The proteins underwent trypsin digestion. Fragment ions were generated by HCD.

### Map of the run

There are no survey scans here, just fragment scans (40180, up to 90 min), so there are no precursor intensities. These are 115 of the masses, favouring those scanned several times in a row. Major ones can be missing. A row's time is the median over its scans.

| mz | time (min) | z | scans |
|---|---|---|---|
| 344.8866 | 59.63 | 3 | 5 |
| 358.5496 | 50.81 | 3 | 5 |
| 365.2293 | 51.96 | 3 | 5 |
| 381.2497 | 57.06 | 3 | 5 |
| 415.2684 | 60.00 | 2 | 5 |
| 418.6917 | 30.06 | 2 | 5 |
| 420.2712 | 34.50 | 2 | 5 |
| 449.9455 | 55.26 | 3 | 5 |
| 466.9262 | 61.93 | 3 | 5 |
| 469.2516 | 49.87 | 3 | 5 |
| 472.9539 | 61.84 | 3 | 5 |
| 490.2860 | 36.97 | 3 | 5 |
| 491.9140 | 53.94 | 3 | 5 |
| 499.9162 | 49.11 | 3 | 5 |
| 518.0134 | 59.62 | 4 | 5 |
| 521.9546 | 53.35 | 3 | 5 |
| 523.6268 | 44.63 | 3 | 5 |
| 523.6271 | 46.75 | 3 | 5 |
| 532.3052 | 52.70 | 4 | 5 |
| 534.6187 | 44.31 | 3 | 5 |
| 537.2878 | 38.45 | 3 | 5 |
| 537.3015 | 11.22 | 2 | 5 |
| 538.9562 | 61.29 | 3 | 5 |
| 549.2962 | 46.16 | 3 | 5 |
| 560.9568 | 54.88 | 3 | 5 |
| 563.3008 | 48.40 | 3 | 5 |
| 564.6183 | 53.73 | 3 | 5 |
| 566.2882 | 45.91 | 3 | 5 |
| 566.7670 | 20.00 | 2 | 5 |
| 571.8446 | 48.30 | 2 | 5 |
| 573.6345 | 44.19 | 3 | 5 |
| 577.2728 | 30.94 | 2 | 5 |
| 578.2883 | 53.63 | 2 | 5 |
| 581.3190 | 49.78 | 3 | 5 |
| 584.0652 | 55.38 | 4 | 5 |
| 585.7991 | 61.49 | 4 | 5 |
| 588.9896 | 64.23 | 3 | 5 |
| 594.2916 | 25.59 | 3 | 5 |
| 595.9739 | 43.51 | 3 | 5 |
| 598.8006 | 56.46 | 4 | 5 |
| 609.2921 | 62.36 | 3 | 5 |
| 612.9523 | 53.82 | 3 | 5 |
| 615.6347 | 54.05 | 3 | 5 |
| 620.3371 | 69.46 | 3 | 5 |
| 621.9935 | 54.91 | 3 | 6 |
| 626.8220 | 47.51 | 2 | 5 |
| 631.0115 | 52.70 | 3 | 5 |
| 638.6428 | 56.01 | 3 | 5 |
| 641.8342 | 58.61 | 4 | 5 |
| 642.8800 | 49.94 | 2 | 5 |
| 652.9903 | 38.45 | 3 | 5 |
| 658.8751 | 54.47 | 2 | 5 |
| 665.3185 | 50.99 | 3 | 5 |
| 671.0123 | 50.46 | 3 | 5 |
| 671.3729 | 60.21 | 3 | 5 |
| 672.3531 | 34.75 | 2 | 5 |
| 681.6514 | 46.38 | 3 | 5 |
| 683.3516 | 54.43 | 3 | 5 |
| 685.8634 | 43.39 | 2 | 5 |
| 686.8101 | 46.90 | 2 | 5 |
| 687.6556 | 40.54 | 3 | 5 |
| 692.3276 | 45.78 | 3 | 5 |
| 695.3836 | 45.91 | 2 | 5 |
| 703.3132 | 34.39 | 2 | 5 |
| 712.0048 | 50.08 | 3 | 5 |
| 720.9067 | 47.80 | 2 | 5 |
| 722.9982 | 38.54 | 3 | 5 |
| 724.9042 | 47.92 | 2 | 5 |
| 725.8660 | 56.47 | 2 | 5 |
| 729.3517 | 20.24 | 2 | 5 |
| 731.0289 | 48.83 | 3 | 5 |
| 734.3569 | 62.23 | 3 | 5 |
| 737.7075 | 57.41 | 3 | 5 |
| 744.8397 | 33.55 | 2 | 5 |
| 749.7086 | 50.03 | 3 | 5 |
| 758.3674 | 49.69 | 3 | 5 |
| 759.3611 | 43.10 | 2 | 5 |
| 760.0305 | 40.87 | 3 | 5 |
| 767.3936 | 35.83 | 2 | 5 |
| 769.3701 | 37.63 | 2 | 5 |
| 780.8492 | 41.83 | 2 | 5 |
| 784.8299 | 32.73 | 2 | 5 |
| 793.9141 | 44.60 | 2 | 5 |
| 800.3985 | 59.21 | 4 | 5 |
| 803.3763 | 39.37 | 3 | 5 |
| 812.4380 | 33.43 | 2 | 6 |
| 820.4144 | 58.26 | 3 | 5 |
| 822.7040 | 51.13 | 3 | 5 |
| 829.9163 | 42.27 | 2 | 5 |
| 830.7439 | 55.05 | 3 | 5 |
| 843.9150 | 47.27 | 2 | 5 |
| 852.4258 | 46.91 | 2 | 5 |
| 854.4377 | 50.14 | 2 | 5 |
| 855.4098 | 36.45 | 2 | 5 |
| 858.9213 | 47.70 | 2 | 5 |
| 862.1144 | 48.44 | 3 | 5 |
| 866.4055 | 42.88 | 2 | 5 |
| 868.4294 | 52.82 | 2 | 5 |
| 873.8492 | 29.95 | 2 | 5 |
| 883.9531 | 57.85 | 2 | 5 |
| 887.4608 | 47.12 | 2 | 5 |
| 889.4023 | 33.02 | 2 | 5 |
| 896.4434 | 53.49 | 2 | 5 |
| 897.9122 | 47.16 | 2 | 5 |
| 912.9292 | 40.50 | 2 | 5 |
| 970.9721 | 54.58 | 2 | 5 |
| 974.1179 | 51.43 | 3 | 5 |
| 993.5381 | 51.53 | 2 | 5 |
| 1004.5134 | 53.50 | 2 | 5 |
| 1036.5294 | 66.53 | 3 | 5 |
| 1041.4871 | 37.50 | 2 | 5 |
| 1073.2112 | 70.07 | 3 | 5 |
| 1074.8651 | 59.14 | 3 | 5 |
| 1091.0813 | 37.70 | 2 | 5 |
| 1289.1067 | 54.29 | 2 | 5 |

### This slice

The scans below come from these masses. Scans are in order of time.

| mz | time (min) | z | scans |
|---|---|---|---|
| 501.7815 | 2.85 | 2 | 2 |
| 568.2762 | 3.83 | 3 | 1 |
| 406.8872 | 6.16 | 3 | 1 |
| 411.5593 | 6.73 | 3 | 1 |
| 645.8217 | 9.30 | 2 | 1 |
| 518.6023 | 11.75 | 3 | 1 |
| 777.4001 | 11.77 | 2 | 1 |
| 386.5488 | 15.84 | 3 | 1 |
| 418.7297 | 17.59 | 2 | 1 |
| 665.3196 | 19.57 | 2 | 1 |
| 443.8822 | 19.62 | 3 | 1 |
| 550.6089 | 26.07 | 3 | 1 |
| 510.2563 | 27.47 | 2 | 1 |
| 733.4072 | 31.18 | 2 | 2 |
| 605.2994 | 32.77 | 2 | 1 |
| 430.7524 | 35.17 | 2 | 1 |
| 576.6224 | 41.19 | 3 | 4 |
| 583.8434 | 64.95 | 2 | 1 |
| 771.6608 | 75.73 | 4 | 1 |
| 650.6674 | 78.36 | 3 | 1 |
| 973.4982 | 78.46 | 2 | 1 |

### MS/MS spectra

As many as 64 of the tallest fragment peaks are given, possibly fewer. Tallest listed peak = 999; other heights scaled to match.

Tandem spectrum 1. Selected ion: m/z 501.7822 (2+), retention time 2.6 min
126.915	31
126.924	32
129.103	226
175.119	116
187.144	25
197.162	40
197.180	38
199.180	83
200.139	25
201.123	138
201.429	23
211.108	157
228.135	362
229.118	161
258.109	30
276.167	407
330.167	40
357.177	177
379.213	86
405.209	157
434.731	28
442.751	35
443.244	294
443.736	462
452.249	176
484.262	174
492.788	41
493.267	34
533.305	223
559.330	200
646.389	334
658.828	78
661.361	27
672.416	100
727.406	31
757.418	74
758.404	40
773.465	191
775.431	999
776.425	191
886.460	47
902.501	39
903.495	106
Top hit: VQELKETR
Match probability: 99%
Ion assignments: {"175.119": "y1", "200.139": "a2", "211.108": "b2-NH3", "228.135": "b2", "258.109": "internal-QE", "276.167": "y2", "357.177": "b3", "379.213": "y6-H2O 2+", "405.209": "y3", "443.244": "y7-H2O 2+", "443.736": "y7-NH3 2+", "452.249": "y7 2+", "493.267": "precursor-NH3 2+", "533.305": "y4", "646.389": "y5", "727.406": "b6", "757.418": "y6-H2O", "758.404": "y6-NH3", "775.431": "y6", "886.460": "y7-NH3", "903.495": "y7"}

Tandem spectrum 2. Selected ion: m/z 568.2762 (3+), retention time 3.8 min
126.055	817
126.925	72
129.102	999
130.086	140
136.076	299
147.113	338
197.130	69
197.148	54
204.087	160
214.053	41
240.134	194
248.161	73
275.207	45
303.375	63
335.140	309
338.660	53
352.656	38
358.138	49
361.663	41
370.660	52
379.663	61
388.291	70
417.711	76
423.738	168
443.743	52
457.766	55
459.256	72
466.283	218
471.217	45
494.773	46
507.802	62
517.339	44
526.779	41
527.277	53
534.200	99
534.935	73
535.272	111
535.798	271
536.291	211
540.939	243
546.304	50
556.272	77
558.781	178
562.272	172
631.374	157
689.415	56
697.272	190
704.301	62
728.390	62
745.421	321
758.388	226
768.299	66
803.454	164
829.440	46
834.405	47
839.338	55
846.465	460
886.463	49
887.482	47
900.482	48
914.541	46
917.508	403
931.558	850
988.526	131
Top hit: EKM(ox)M(ox)YAATNNELKK
Match probability: 99%
Ion assignments: {"129.102": "y1-H2O", "130.086": "y1-NH3", "136.076": "imm. Y", "147.113": "y1", "240.134": "b2-H2O", "275.207": "y2", "358.138": "b5 2+", "388.291": "y3", "423.738": "y7 2+", "459.256": "y8 2+", "471.217": "internal-NNEL", "494.773": "y9 2+", "517.339": "y4", "534.200": "b4-H2O", "562.272": "precursor-H2O 3+", "631.374": "y5", "697.272": "b5-H2O", "728.390": "y6-NH3", "745.421": "y6", "768.299": "b6-H2O", "829.440": "y7-NH3", "839.338": "b7-H2O", "846.465": "y7", "900.482": "y8-NH3", "917.508": "y8"}

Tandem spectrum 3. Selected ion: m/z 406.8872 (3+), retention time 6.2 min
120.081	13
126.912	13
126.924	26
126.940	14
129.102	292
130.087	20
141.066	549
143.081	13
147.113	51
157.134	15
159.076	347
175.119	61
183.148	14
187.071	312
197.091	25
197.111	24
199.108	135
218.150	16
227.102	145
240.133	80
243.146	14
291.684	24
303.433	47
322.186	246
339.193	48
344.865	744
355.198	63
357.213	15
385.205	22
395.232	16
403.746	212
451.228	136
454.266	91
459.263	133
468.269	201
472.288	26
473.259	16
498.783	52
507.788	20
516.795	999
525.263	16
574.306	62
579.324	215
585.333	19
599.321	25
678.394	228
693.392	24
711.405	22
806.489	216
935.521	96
Top hit: ADPEKVKEFR
Match probability: 99%
Ion assignments: {"120.081": "imm. F", "159.076": "a2", "175.119": "y1", "187.071": "b2", "199.108": "internal-PE-CO", "227.102": "internal-PE", "322.186": "y2", "344.865": "y8 3+", "355.198": "internal-PEK", "357.213": "internal-EKV", "395.232": "y6-NH3 2+", "403.746": "y6 2+", "451.228": "y3", "454.266": "internal-PEKV", "459.263": "y7-H2O 2+", "468.269": "y7 2+", "507.788": "y8-H2O 2+", "516.795": "y8 2+", "574.306": "y9 2+", "579.324": "y4", "678.394": "y5", "711.405": "internal-PEKVKE", "806.489": "y6", "935.521": "y7"}

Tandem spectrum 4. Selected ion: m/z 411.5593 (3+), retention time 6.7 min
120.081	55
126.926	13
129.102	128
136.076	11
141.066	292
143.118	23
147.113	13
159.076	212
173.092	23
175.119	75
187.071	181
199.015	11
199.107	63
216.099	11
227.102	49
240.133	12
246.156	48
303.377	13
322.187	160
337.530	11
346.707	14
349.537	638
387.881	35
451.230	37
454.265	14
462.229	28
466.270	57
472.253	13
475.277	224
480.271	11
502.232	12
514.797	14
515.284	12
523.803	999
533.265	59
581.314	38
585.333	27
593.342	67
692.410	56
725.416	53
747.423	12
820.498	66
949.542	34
Against scan 3, this peptide measures about 14.02 Da heavier. Shared peaks include scan 3's b2, y1, y2 and y3. Moved by the same mass, divided by the ion's charge: scan 3's y4 to 593.342, y5 to 692.410, y6 to 820.498, y7 to 949.542, y7 2+ to 475.277.
Top hit: ADPEKVK(me)EFR
Match probability: 85%
Other candidates: ADPEKVKE(me)FR, 5%
Positional isomers that this scan does not fully resolve.
Ion assignments for the leading candidate: {"120.081": "imm. F", "159.076": "a2", "175.119": "y1", "187.071": "b2", "199.107": "internal-PE-CO", "227.102": "internal-PE", "322.187": "y2", "346.707": "y5 2+", "349.537": "y8 3+", "387.881": "y9 3+", "451.230": "y3", "454.265": "internal-PEKV", "466.270": "y7-H2O 2+", "475.277": "y7 2+", "514.797": "y8-H2O 2+", "515.284": "y8-NH3 2+", "523.803": "y8 2+", "581.314": "y9 2+", "593.342": "y4", "692.410": "y5", "725.416": "internal-PEKVK(me)E", "820.498": "y6", "949.542": "y7"}

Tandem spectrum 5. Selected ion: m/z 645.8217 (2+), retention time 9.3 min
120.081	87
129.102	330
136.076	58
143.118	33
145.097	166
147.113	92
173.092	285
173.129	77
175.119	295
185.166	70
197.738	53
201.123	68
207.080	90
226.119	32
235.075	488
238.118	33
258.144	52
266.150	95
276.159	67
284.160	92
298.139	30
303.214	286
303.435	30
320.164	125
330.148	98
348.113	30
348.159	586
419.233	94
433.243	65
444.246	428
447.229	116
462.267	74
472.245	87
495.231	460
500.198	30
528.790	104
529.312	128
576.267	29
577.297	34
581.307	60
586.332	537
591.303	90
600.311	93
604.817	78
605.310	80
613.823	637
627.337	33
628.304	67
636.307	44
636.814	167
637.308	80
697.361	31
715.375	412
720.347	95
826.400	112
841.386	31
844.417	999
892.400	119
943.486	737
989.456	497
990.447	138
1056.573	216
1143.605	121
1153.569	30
Top hit: M(ox)SLVEEGPEKR
Match probability: 99%
Ion assignments: {"173.129": "internal-SL-CO", "175.119": "y1", "201.123": "internal-SL", "207.080": "a2", "235.075": "b2", "258.144": "internal-EK", "284.160": "b3-CH4SO", "303.214": "y2", "320.164": "a3", "330.148": "b3-H2O", "348.159": "b3", "419.233": "a4", "447.229": "b4", "472.245": "y8 2+", "528.790": "y9 2+", "529.312": "y4", "576.267": "b5", "586.332": "y5", "613.823": "precursor-CH4SO 2+", "636.814": "precursor-H2O 2+", "637.308": "precursor-NH3 2+", "697.361": "y6-H2O", "715.375": "y6", "826.400": "y7-H2O", "841.386": "b8-H2O", "844.417": "y7", "943.486": "y8", "1056.573": "y9", "1143.605": "y10"}

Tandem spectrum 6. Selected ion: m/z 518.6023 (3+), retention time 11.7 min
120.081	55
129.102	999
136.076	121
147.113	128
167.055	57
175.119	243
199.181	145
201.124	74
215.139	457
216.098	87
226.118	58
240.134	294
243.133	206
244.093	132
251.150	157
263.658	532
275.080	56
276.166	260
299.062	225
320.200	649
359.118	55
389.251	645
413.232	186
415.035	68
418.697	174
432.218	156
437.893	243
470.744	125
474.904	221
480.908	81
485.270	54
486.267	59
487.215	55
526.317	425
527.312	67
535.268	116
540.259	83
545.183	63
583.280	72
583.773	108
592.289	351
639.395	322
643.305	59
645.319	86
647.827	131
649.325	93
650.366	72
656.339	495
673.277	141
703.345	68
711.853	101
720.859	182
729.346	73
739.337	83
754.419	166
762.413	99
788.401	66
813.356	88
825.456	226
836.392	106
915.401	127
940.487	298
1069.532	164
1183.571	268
Top hit: IEKNEDADLHITR
Match probability: 99%
Ion assignments: {"175.119": "y1", "215.139": "a2", "216.098": "internal-NE-CO", "243.133": "b2", "244.093": "internal-NE", "251.150": "internal-LH", "263.658": "y4 2+", "276.166": "y2", "320.200": "y5 2+", "359.118": "internal-NED", "389.251": "y3", "413.232": "y7 2+", "437.893": "y11 3+", "470.744": "y8 2+", "480.908": "y12 3+", "485.270": "b4", "487.215": "internal-KNED", "526.317": "y4", "535.268": "y9 2+", "583.280": "b10 2+", "583.773": "y10-NH3 2+", "592.289": "y10 2+", "639.395": "y5", "647.827": "y11-NH3 2+", "656.339": "y11 2+", "711.853": "y12-H2O 2+", "720.859": "y12 2+", "729.346": "b6", "754.419": "y6", "825.456": "y7", "915.401": "b8", "940.487": "y8", "1069.532": "y9", "1183.571": "y10"}

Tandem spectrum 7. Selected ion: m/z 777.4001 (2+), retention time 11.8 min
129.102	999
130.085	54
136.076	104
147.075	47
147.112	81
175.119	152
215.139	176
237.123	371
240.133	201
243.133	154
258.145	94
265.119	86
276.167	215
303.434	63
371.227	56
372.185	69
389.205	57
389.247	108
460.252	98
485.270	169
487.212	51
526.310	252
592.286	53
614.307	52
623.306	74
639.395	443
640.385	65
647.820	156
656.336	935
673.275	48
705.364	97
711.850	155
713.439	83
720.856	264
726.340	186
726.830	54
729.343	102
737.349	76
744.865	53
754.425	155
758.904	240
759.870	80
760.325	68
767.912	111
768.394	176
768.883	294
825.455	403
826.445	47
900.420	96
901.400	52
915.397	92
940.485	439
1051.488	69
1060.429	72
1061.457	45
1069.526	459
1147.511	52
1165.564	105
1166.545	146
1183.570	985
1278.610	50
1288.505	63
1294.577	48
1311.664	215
Same neutral mass as scan 6, at another charge and at about the same time. The peaks in common include that scan's y6, y7, y8, y9, y10, y10 2+, y11 2+ and y12 2+.
Top hit: IEKNEDADLHITR
Match probability: 99%
Ion assignments: {"175.119": "y1", "215.139": "a2", "240.133": "internal-EK-H2O", "243.133": "b2", "258.145": "internal-EK", "276.167": "y2", "371.227": "b3", "372.185": "internal-EKN", "389.247": "y3", "485.270": "b4", "487.212": "internal-KNED", "526.310": "y4", "592.286": "y10 2+", "614.307": "b5", "639.395": "y5", "647.820": "y11-NH3 2+", "656.336": "y11 2+", "711.850": "y12-H2O 2+", "720.856": "y12 2+", "729.343": "b6", "754.425": "y6", "768.394": "precursor-H2O 2+", "768.883": "precursor-NH3 2+", "825.455": "y7", "915.397": "b8", "940.485": "y8", "1069.526": "y9", "1165.564": "b10", "1166.545": "y10-NH3", "1183.570": "y10", "1311.664": "y11"}

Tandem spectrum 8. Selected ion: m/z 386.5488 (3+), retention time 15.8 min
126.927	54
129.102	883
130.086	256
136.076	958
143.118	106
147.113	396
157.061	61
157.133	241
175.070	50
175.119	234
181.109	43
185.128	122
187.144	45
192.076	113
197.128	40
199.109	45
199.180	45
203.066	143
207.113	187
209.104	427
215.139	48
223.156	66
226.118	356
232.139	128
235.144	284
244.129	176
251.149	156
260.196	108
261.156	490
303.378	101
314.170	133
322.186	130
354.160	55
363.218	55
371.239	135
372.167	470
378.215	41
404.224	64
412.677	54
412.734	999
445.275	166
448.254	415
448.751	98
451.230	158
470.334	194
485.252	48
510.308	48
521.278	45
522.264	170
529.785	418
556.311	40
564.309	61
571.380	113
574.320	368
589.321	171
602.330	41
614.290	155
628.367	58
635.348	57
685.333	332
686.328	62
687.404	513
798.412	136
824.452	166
Top hit: VYAHIEAINK
Match probability: 99%
Ion assignments: {"129.102": "y1-H2O", "130.086": "y1-NH3", "136.076": "imm. Y", "147.113": "y1", "157.133": "internal-AI-CO", "181.109": "internal-AH-CO", "185.128": "internal-AI", "209.104": "internal-AH", "223.156": "internal-HI-CO", "235.144": "a2", "244.129": "y2-NH3", "251.149": "internal-HI", "261.156": "y2", "314.170": "internal-IEA", "322.186": "internal-AHI", "372.167": "internal-YAH", "404.224": "y7-NH3 2+", "412.734": "y7 2+", "445.275": "y4", "448.254": "y8 2+", "451.230": "internal-AHIE", "485.252": "internal-YAHI", "529.785": "y9 2+", "556.311": "y5-H2O", "574.320": "y5", "687.404": "y6"}

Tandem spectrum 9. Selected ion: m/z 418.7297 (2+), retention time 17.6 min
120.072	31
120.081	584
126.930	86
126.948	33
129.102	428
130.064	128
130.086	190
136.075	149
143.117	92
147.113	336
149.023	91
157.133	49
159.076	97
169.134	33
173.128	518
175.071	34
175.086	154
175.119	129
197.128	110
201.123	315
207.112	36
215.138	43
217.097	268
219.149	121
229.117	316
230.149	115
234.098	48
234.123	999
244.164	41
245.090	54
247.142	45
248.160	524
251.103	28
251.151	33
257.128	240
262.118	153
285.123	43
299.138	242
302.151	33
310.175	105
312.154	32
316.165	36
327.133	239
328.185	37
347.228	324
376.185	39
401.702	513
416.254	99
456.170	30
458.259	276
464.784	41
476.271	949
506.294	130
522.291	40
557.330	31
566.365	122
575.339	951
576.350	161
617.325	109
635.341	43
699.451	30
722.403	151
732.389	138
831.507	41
Top hit: NFVEVTK
Match probability: 99%
Ion assignments: {"120.081": "imm. F", "129.102": "y1-H2O", "130.086": "y1-NH3", "147.113": "y1", "173.128": "internal-VT-CO", "201.123": "internal-VT", "219.149": "internal-FV-CO", "230.149": "y2-H2O", "234.123": "a2", "245.090": "b2-NH3", "247.142": "internal-FV", "248.160": "y2", "262.118": "b2", "347.228": "y3", "376.185": "internal-FVE", "458.259": "y4-H2O", "476.271": "y4", "557.330": "y5-H2O", "575.339": "y5", "722.403": "y6"}
Probable co-eluting peptide: VEVPPPAPPKPK, charge 3, m/z 419.25; its peaks: b2 229.117, y2 244.164, b3 328.185, b5 522.291, y5 566.365, y8 831.507

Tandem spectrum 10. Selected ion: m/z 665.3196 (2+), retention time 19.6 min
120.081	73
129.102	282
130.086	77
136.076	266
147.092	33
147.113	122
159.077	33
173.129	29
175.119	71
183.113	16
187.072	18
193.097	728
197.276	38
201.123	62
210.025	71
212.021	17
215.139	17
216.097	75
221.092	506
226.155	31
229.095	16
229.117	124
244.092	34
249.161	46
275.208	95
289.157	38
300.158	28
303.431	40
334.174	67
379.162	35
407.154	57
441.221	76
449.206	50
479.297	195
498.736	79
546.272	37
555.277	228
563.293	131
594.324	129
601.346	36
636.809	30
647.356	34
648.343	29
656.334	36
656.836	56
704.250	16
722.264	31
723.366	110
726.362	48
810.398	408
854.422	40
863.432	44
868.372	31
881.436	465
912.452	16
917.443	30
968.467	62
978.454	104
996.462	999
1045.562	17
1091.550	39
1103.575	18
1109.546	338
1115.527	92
Top hit: GYIDASEDGFKK
Match probability: 99%
Ion assignments: {"120.081": "imm. F", "129.102": "y1-H2O", "130.086": "y1-NH3", "136.076": "imm. Y", "147.113": "y1", "159.077": "internal-AS", "187.072": "internal-DA", "193.097": "a2", "201.123": "internal-ID-CO", "221.092": "b2", "229.117": "internal-ID", "275.208": "y2", "334.174": "b3", "441.221": "y8 2+", "449.206": "b4", "479.297": "y4", "498.736": "y9 2+", "546.272": "y10-H2O 2+", "555.277": "y10 2+", "594.324": "y5", "636.809": "y11 2+", "723.366": "y6", "810.398": "y7", "863.432": "y8-H2O", "881.436": "y8", "978.454": "y9-H2O", "996.462": "y9", "1109.546": "y10"}

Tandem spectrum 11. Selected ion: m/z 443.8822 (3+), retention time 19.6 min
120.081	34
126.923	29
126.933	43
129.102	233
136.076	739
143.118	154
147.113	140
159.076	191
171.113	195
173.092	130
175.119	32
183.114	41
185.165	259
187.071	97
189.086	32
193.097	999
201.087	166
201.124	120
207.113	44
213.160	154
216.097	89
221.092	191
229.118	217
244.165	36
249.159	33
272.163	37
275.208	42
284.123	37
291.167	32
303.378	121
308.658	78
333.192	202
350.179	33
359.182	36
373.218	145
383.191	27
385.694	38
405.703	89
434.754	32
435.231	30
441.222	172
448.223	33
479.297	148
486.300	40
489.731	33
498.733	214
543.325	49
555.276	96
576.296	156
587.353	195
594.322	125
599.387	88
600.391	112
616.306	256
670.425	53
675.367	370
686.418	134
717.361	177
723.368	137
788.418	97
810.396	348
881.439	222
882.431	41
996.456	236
Same neutral mass as scan 10, in a different charge state and at about the same time. Shared peaks include scan 10's y5, y6, y7, y8, y8 2+, y9, y9 2+ and y10 2+.
Top hit: GYIDASEDGFKK
Match probability: 99%
Ion assignments: {"120.081": "imm. F", "129.102": "y1-H2O", "136.076": "imm. Y", "147.113": "y1", "159.076": "internal-AS", "187.071": "internal-DA", "193.097": "a2", "201.124": "internal-ID-CO", "221.092": "b2", "229.118": "internal-ID", "275.208": "y2", "333.192": "internal-GFK", "405.703": "y7 2+", "441.222": "y8 2+", "479.297": "y4", "489.731": "y9-H2O 2+", "498.733": "y9 2+", "555.276": "y10 2+", "594.322": "y5", "723.368": "y6", "810.396": "y7", "881.439": "y8", "996.456": "y9"}

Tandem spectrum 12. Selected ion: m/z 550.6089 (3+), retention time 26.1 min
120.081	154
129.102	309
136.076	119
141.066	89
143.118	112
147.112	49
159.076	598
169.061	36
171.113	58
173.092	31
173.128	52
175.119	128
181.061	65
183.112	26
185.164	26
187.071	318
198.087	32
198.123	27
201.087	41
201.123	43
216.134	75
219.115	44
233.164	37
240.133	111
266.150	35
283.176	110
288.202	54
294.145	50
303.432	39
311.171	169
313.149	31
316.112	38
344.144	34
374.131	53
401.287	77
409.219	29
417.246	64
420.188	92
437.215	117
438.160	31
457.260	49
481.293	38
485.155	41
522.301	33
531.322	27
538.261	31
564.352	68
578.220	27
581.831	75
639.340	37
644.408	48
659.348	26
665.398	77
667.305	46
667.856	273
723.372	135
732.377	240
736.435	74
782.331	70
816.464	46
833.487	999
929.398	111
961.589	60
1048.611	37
Top hit: DAEGDNSKPATYLIR
Match probability: 99%
Ion assignments: {"136.076": "imm. Y", "159.076": "a2", "169.061": "b2-H2O", "173.092": "internal-AT", "175.119": "y1", "187.071": "b2", "198.123": "internal-SK-H2O", "201.087": "internal-AE", "216.134": "internal-SK", "288.202": "y2", "316.112": "b3", "374.131": "internal-GDNS", "401.287": "y3", "417.246": "y7 2+", "481.293": "y8 2+", "564.352": "y4", "581.831": "y10 2+", "639.340": "y11 2+", "659.348": "y12-NH3 2+", "665.398": "y5", "667.856": "y12 2+", "723.372": "y13-H2O 2+", "732.377": "y13 2+", "736.435": "y6", "816.464": "y7-NH3", "833.487": "y7", "961.589": "y8", "1048.611": "y9"}

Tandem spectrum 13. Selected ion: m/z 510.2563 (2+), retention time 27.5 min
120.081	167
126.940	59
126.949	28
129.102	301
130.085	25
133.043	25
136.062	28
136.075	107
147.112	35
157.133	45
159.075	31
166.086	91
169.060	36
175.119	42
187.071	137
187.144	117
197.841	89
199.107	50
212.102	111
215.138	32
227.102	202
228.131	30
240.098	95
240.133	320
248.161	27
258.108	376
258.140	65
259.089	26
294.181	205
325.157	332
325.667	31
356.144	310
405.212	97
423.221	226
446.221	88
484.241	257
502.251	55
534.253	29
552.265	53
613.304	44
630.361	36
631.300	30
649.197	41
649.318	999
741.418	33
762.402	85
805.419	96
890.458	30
Top hit: EGALPEEKF
Match probability: 99%
Ion assignments: {"120.081": "imm. F", "159.075": "a2", "166.086": "y1", "169.060": "b2-H2O", "187.071": "b2", "199.107": "internal-PE-CO", "227.102": "internal-PE", "240.098": "b3-H2O", "258.108": "b3", "294.181": "y2", "356.144": "internal-PEE", "405.212": "y3-H2O", "423.221": "y3", "484.241": "internal-PEEK", "534.253": "y4-H2O", "552.265": "y4", "631.300": "y5-H2O", "649.318": "y5", "762.402": "y6", "890.458": "y8"}

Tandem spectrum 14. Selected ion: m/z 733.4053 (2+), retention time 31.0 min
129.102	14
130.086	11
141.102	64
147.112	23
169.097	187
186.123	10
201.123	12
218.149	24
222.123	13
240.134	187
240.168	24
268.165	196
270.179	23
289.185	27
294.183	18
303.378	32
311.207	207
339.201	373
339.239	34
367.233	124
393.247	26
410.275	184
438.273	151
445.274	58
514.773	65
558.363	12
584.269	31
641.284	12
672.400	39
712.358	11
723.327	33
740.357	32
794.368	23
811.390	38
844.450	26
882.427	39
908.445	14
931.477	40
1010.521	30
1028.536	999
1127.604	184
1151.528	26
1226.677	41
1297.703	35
Top hit: APAVVPSGDNIGVAAK
Match probability: 99%
Ion assignments: {"129.102": "y1-H2O", "130.086": "y1-NH3", "141.102": "a2", "147.112": "y1", "169.097": "b2", "201.123": "y2-NH3", "218.149": "y2", "222.123": "b3-H2O", "240.134": "b3", "268.165": "internal-PAV", "270.179": "internal-AVV", "289.185": "y3", "311.207": "a4", "339.201": "b4", "367.233": "internal-PAVV", "410.275": "a5", "438.273": "b5", "445.274": "y5", "514.773": "y11 2+", "558.363": "y6", "584.269": "internal-PSGDNI", "672.400": "y7", "844.450": "y9", "908.445": "b10", "931.477": "y10", "1010.521": "y11-H2O", "1028.536": "y11", "1127.604": "y12", "1226.677": "y13", "1297.703": "y14"}

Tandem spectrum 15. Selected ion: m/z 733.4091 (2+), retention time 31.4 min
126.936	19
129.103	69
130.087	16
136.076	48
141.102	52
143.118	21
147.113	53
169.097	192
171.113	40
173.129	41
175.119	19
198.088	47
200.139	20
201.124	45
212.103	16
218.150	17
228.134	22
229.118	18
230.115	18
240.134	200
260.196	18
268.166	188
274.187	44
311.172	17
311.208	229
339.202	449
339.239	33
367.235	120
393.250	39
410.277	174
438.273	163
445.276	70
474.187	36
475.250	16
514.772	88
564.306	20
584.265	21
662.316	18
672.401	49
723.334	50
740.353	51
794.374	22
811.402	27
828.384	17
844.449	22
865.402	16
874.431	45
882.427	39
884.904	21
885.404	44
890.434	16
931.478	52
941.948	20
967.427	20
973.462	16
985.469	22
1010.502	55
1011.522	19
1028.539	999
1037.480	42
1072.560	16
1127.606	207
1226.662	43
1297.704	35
The same precursor as scan 14 and at about the same time. Recurring here: that scan's y7, y9, y10, y11, y11 2+, y12, y13 and y14.
Top hit: APAVVPSGDNIGVAAK
Match probability: 90%
Ion assignments: {"129.103": "y1-H2O", "130.087": "y1-NH3", "141.102": "a2", "143.118": "internal-AV-CO", "147.113": "y1", "169.097": "b2", "171.113": "internal-AV", "200.139": "y2-H2O", "201.124": "y2-NH3", "218.150": "y2", "228.134": "internal-NI", "240.134": "b3", "268.166": "internal-PAV", "311.208": "a4", "339.202": "b4", "367.235": "internal-PAVV", "410.277": "a5", "438.273": "b5", "445.276": "y5", "514.772": "y11 2+", "564.306": "y12 2+", "584.265": "internal-PSGDNI", "672.401": "y7", "844.449": "y9", "890.434": "b10-H2O", "931.478": "y10", "1011.522": "y11-NH3", "1028.539": "y11", "1127.606": "y12", "1226.662": "y13", "1297.704": "y14"}

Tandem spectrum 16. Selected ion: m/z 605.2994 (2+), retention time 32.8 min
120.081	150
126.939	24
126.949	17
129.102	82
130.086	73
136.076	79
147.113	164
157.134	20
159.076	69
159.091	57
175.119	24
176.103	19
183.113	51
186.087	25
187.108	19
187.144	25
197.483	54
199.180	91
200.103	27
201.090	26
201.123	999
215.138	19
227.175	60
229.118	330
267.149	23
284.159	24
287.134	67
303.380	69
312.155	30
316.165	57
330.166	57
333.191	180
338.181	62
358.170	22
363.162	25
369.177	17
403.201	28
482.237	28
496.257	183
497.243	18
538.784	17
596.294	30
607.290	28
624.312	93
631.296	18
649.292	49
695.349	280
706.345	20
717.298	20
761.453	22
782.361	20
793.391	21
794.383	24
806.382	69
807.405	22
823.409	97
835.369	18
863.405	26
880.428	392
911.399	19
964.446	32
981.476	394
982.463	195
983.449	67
Top hit: DLTGQAQYWK
Match probability: 99%
Ion assignments: {"129.102": "y1-H2O", "130.086": "y1-NH3", "136.076": "imm. Y", "147.113": "y1", "159.076": "internal-TG", "159.091": "imm. W", "186.087": "internal-GQ", "187.144": "internal-LT-CO", "200.103": "internal-QA", "201.123": "a2", "215.138": "internal-LT", "229.118": "b2", "287.134": "internal-TGQ", "312.155": "b3-H2O", "316.165": "y2-NH3", "330.166": "b3", "333.191": "y2", "358.170": "internal-TGQA", "369.177": "b4-H2O", "482.237": "y8-H2O 2+", "496.257": "y3", "538.784": "y9-H2O 2+", "596.294": "precursor-H2O 2+", "607.290": "y4-NH3", "624.312": "y4", "695.349": "y5", "806.382": "y6-NH3", "823.409": "y6", "863.405": "y7-NH3", "880.428": "y7", "964.446": "y8-NH3", "981.476": "y8"}

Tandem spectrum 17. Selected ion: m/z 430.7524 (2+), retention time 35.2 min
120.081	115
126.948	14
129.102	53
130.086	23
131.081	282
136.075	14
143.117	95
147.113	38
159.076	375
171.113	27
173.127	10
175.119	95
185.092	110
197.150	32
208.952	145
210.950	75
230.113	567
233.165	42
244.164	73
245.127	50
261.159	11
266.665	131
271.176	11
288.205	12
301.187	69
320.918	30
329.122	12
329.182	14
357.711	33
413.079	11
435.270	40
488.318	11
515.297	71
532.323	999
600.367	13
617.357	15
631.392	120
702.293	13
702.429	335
Top hit: SAAVPFLR
Match probability: 99%
Ion assignments: {"120.081": "imm. F", "131.081": "a2", "143.117": "internal-AV-CO", "159.076": "b2", "171.113": "internal-AV", "175.119": "y1", "230.113": "b3", "233.165": "internal-FL-CO", "245.127": "internal-PF", "261.159": "internal-FL", "266.665": "y4 2+", "271.176": "y2-NH3", "288.205": "y2", "301.187": "a4", "329.182": "b4", "435.270": "y3", "515.297": "y4-NH3", "532.323": "y4", "631.392": "y5", "702.429": "y6"}

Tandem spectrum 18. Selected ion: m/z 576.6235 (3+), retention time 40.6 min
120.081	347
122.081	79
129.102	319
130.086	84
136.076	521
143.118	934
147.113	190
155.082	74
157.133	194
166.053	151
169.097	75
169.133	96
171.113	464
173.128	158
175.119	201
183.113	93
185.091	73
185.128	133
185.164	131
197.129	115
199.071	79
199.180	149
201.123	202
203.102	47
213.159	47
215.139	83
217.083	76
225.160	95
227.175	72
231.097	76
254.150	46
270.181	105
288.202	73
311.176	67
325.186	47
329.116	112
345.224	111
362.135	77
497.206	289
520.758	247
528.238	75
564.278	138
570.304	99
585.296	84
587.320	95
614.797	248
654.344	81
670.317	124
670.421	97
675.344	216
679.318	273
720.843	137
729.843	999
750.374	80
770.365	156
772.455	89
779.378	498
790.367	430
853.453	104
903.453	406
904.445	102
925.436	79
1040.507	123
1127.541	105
Top hit: unknown

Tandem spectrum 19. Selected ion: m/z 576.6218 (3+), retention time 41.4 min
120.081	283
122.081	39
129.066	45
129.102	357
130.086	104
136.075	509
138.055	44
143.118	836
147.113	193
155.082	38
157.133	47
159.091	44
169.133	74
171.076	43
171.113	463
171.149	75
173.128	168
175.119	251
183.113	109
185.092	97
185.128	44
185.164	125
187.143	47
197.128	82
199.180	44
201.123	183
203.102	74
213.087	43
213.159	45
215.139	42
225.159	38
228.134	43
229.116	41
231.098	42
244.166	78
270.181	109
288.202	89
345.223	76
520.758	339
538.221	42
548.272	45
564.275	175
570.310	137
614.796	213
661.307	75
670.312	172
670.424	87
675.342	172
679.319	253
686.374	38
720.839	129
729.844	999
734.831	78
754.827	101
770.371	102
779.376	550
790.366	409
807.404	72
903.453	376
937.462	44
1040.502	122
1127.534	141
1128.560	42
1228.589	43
Top hit: no confident match

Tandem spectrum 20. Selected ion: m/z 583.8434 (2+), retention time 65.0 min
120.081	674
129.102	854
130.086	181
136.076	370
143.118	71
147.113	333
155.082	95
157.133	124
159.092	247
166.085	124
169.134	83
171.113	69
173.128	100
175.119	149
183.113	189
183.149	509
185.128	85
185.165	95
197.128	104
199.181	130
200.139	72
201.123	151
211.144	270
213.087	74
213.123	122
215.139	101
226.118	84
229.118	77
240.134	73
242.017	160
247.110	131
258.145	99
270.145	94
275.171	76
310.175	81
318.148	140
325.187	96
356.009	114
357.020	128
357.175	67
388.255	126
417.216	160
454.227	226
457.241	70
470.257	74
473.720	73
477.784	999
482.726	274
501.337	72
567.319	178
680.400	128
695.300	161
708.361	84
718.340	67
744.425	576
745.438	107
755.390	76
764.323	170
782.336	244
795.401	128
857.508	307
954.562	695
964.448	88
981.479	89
Top hit: (ac)-AVPLNEILQK
Match probability: 99%
Ion assignments: {"129.102": "y1-H2O", "130.086": "y1-NH3", "147.113": "y1", "185.128": "a2", "213.123": "b2", "258.145": "y2-NH3", "275.171": "y2", "310.175": "b3", "325.187": "internal-PLN", "357.175": "internal-LNE", "388.255": "y3", "454.227": "internal-PLNE", "470.257": "internal-LNEI", "477.784": "y8 2+", "501.337": "y4", "680.400": "internal-PLNEIL", "744.425": "y6", "857.508": "y7", "954.562": "y8"}

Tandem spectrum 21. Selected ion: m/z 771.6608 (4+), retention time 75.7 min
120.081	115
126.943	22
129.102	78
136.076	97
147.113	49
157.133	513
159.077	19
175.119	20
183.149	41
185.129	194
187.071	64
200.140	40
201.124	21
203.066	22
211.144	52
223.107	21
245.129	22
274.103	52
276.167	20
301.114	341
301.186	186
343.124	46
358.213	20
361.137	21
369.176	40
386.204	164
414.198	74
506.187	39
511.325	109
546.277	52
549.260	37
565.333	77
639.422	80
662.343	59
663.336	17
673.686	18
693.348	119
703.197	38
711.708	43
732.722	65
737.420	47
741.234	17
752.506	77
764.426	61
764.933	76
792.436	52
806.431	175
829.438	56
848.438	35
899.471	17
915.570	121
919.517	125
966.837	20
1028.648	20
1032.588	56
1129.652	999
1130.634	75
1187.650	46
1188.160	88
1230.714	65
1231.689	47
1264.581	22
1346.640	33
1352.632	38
Top hit: no reliable match

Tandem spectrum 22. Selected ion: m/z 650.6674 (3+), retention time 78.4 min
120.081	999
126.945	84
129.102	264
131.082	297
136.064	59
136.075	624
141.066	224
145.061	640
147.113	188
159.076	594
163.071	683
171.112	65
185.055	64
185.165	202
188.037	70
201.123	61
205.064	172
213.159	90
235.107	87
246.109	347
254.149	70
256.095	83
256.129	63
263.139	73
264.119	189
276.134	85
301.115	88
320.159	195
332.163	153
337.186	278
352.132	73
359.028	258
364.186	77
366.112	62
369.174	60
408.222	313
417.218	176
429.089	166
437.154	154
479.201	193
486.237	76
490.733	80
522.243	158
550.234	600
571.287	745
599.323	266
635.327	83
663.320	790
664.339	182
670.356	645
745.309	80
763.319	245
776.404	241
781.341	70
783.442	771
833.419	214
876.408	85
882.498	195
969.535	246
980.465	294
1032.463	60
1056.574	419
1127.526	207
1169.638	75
Top hit: GTDGSLSYLSSVLVYAW(kyn)K
Match probability: 90%
Ion assignments: {"129.102": "y1-H2O", "131.082": "a2", "136.075": "imm. Y", "141.066": "b2-H2O", "145.061": "internal-GS", "147.113": "y1", "159.076": "b2", "185.165": "internal-VL-CO", "201.123": "internal-SL", "213.159": "internal-VL", "235.107": "internal-YA", "246.109": "a3", "256.095": "b3-H2O", "263.139": "internal-VY", "320.159": "y2-NH3", "337.186": "y2", "364.186": "internal-LSY", "408.222": "y3", "571.287": "y4", "670.356": "y5", "763.319": "b8-H2O", "781.341": "b8", "783.442": "y6", "876.408": "b9-H2O", "882.498": "y7", "969.535": "y8", "1056.574": "y9", "1169.638": "y10"}

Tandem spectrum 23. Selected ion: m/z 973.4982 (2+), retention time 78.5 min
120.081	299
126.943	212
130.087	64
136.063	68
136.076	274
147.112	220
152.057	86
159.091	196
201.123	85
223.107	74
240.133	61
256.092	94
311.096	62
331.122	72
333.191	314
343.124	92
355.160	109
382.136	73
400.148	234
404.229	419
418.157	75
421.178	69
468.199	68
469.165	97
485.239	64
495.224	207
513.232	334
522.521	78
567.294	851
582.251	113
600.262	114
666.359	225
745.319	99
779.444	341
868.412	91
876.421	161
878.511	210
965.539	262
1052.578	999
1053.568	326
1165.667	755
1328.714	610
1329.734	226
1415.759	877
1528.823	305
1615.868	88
Against scan 22, this peptide measures about 4.00 Da lighter. Shared peaks include scan 22's y1. Shifted by that mass: that scan's y2 to 333.191, y3 to 404.229, y4 to 567.294, y5 to 666.359, y6 to 779.444.
Top hit: GTDGSLSYLSSVLVYAWK
Match probability: 99%
Ion assignments: {"130.087": "y1-NH3", "136.076": "imm. Y", "147.112": "y1", "159.091": "imm. W", "201.123": "internal-SL", "256.092": "b3-H2O", "331.122": "b4", "333.191": "y2", "400.148": "b5-H2O", "404.229": "y3", "418.157": "b5", "513.232": "b6-H2O", "567.294": "y4", "600.262": "b7-H2O", "666.359": "y5", "779.444": "y6", "876.421": "b9-H2O", "878.511": "y7", "965.539": "y8", "1052.578": "y9", "1165.667": "y10", "1328.714": "y11", "1415.759": "y12", "1528.823": "y13", "1615.868": "y14"}

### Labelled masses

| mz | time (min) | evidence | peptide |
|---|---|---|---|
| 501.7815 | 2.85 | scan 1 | VQELKETR |
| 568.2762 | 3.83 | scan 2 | EKM(ox)M(ox)YAATNNELKK |
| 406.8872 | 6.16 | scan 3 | ADPEKVKEFR |
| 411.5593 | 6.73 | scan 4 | ADPEKVK(me)EFR (site uncertain) |
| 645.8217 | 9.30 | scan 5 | M(ox)SLVEEGPEKR |
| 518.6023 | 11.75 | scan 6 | IEKNEDADLHITR |
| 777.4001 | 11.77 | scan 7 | IEKNEDADLHITR |
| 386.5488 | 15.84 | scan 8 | VYAHIEAINK |
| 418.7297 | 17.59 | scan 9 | NFVEVTK |
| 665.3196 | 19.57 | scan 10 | GYIDASEDGFKK |
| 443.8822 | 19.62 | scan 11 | GYIDASEDGFKK |
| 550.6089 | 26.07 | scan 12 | DAEGDNSKPATYLIR |
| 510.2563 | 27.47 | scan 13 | EGALPEEKF |
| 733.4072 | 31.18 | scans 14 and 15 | APAVVPSGDNIGVAAK |
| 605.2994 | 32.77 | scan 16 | DLTGQAQYWK |
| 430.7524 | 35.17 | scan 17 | SAAVPFLR |
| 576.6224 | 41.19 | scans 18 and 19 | unknown |
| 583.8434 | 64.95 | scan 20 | (ac)-AVPLNEILQK |
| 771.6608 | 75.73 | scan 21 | unknown |
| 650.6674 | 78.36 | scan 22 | GTDGSLSYLSSVLVYAW(kyn)K |
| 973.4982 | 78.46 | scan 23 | GTDGSLSYLSSVLVYAWK |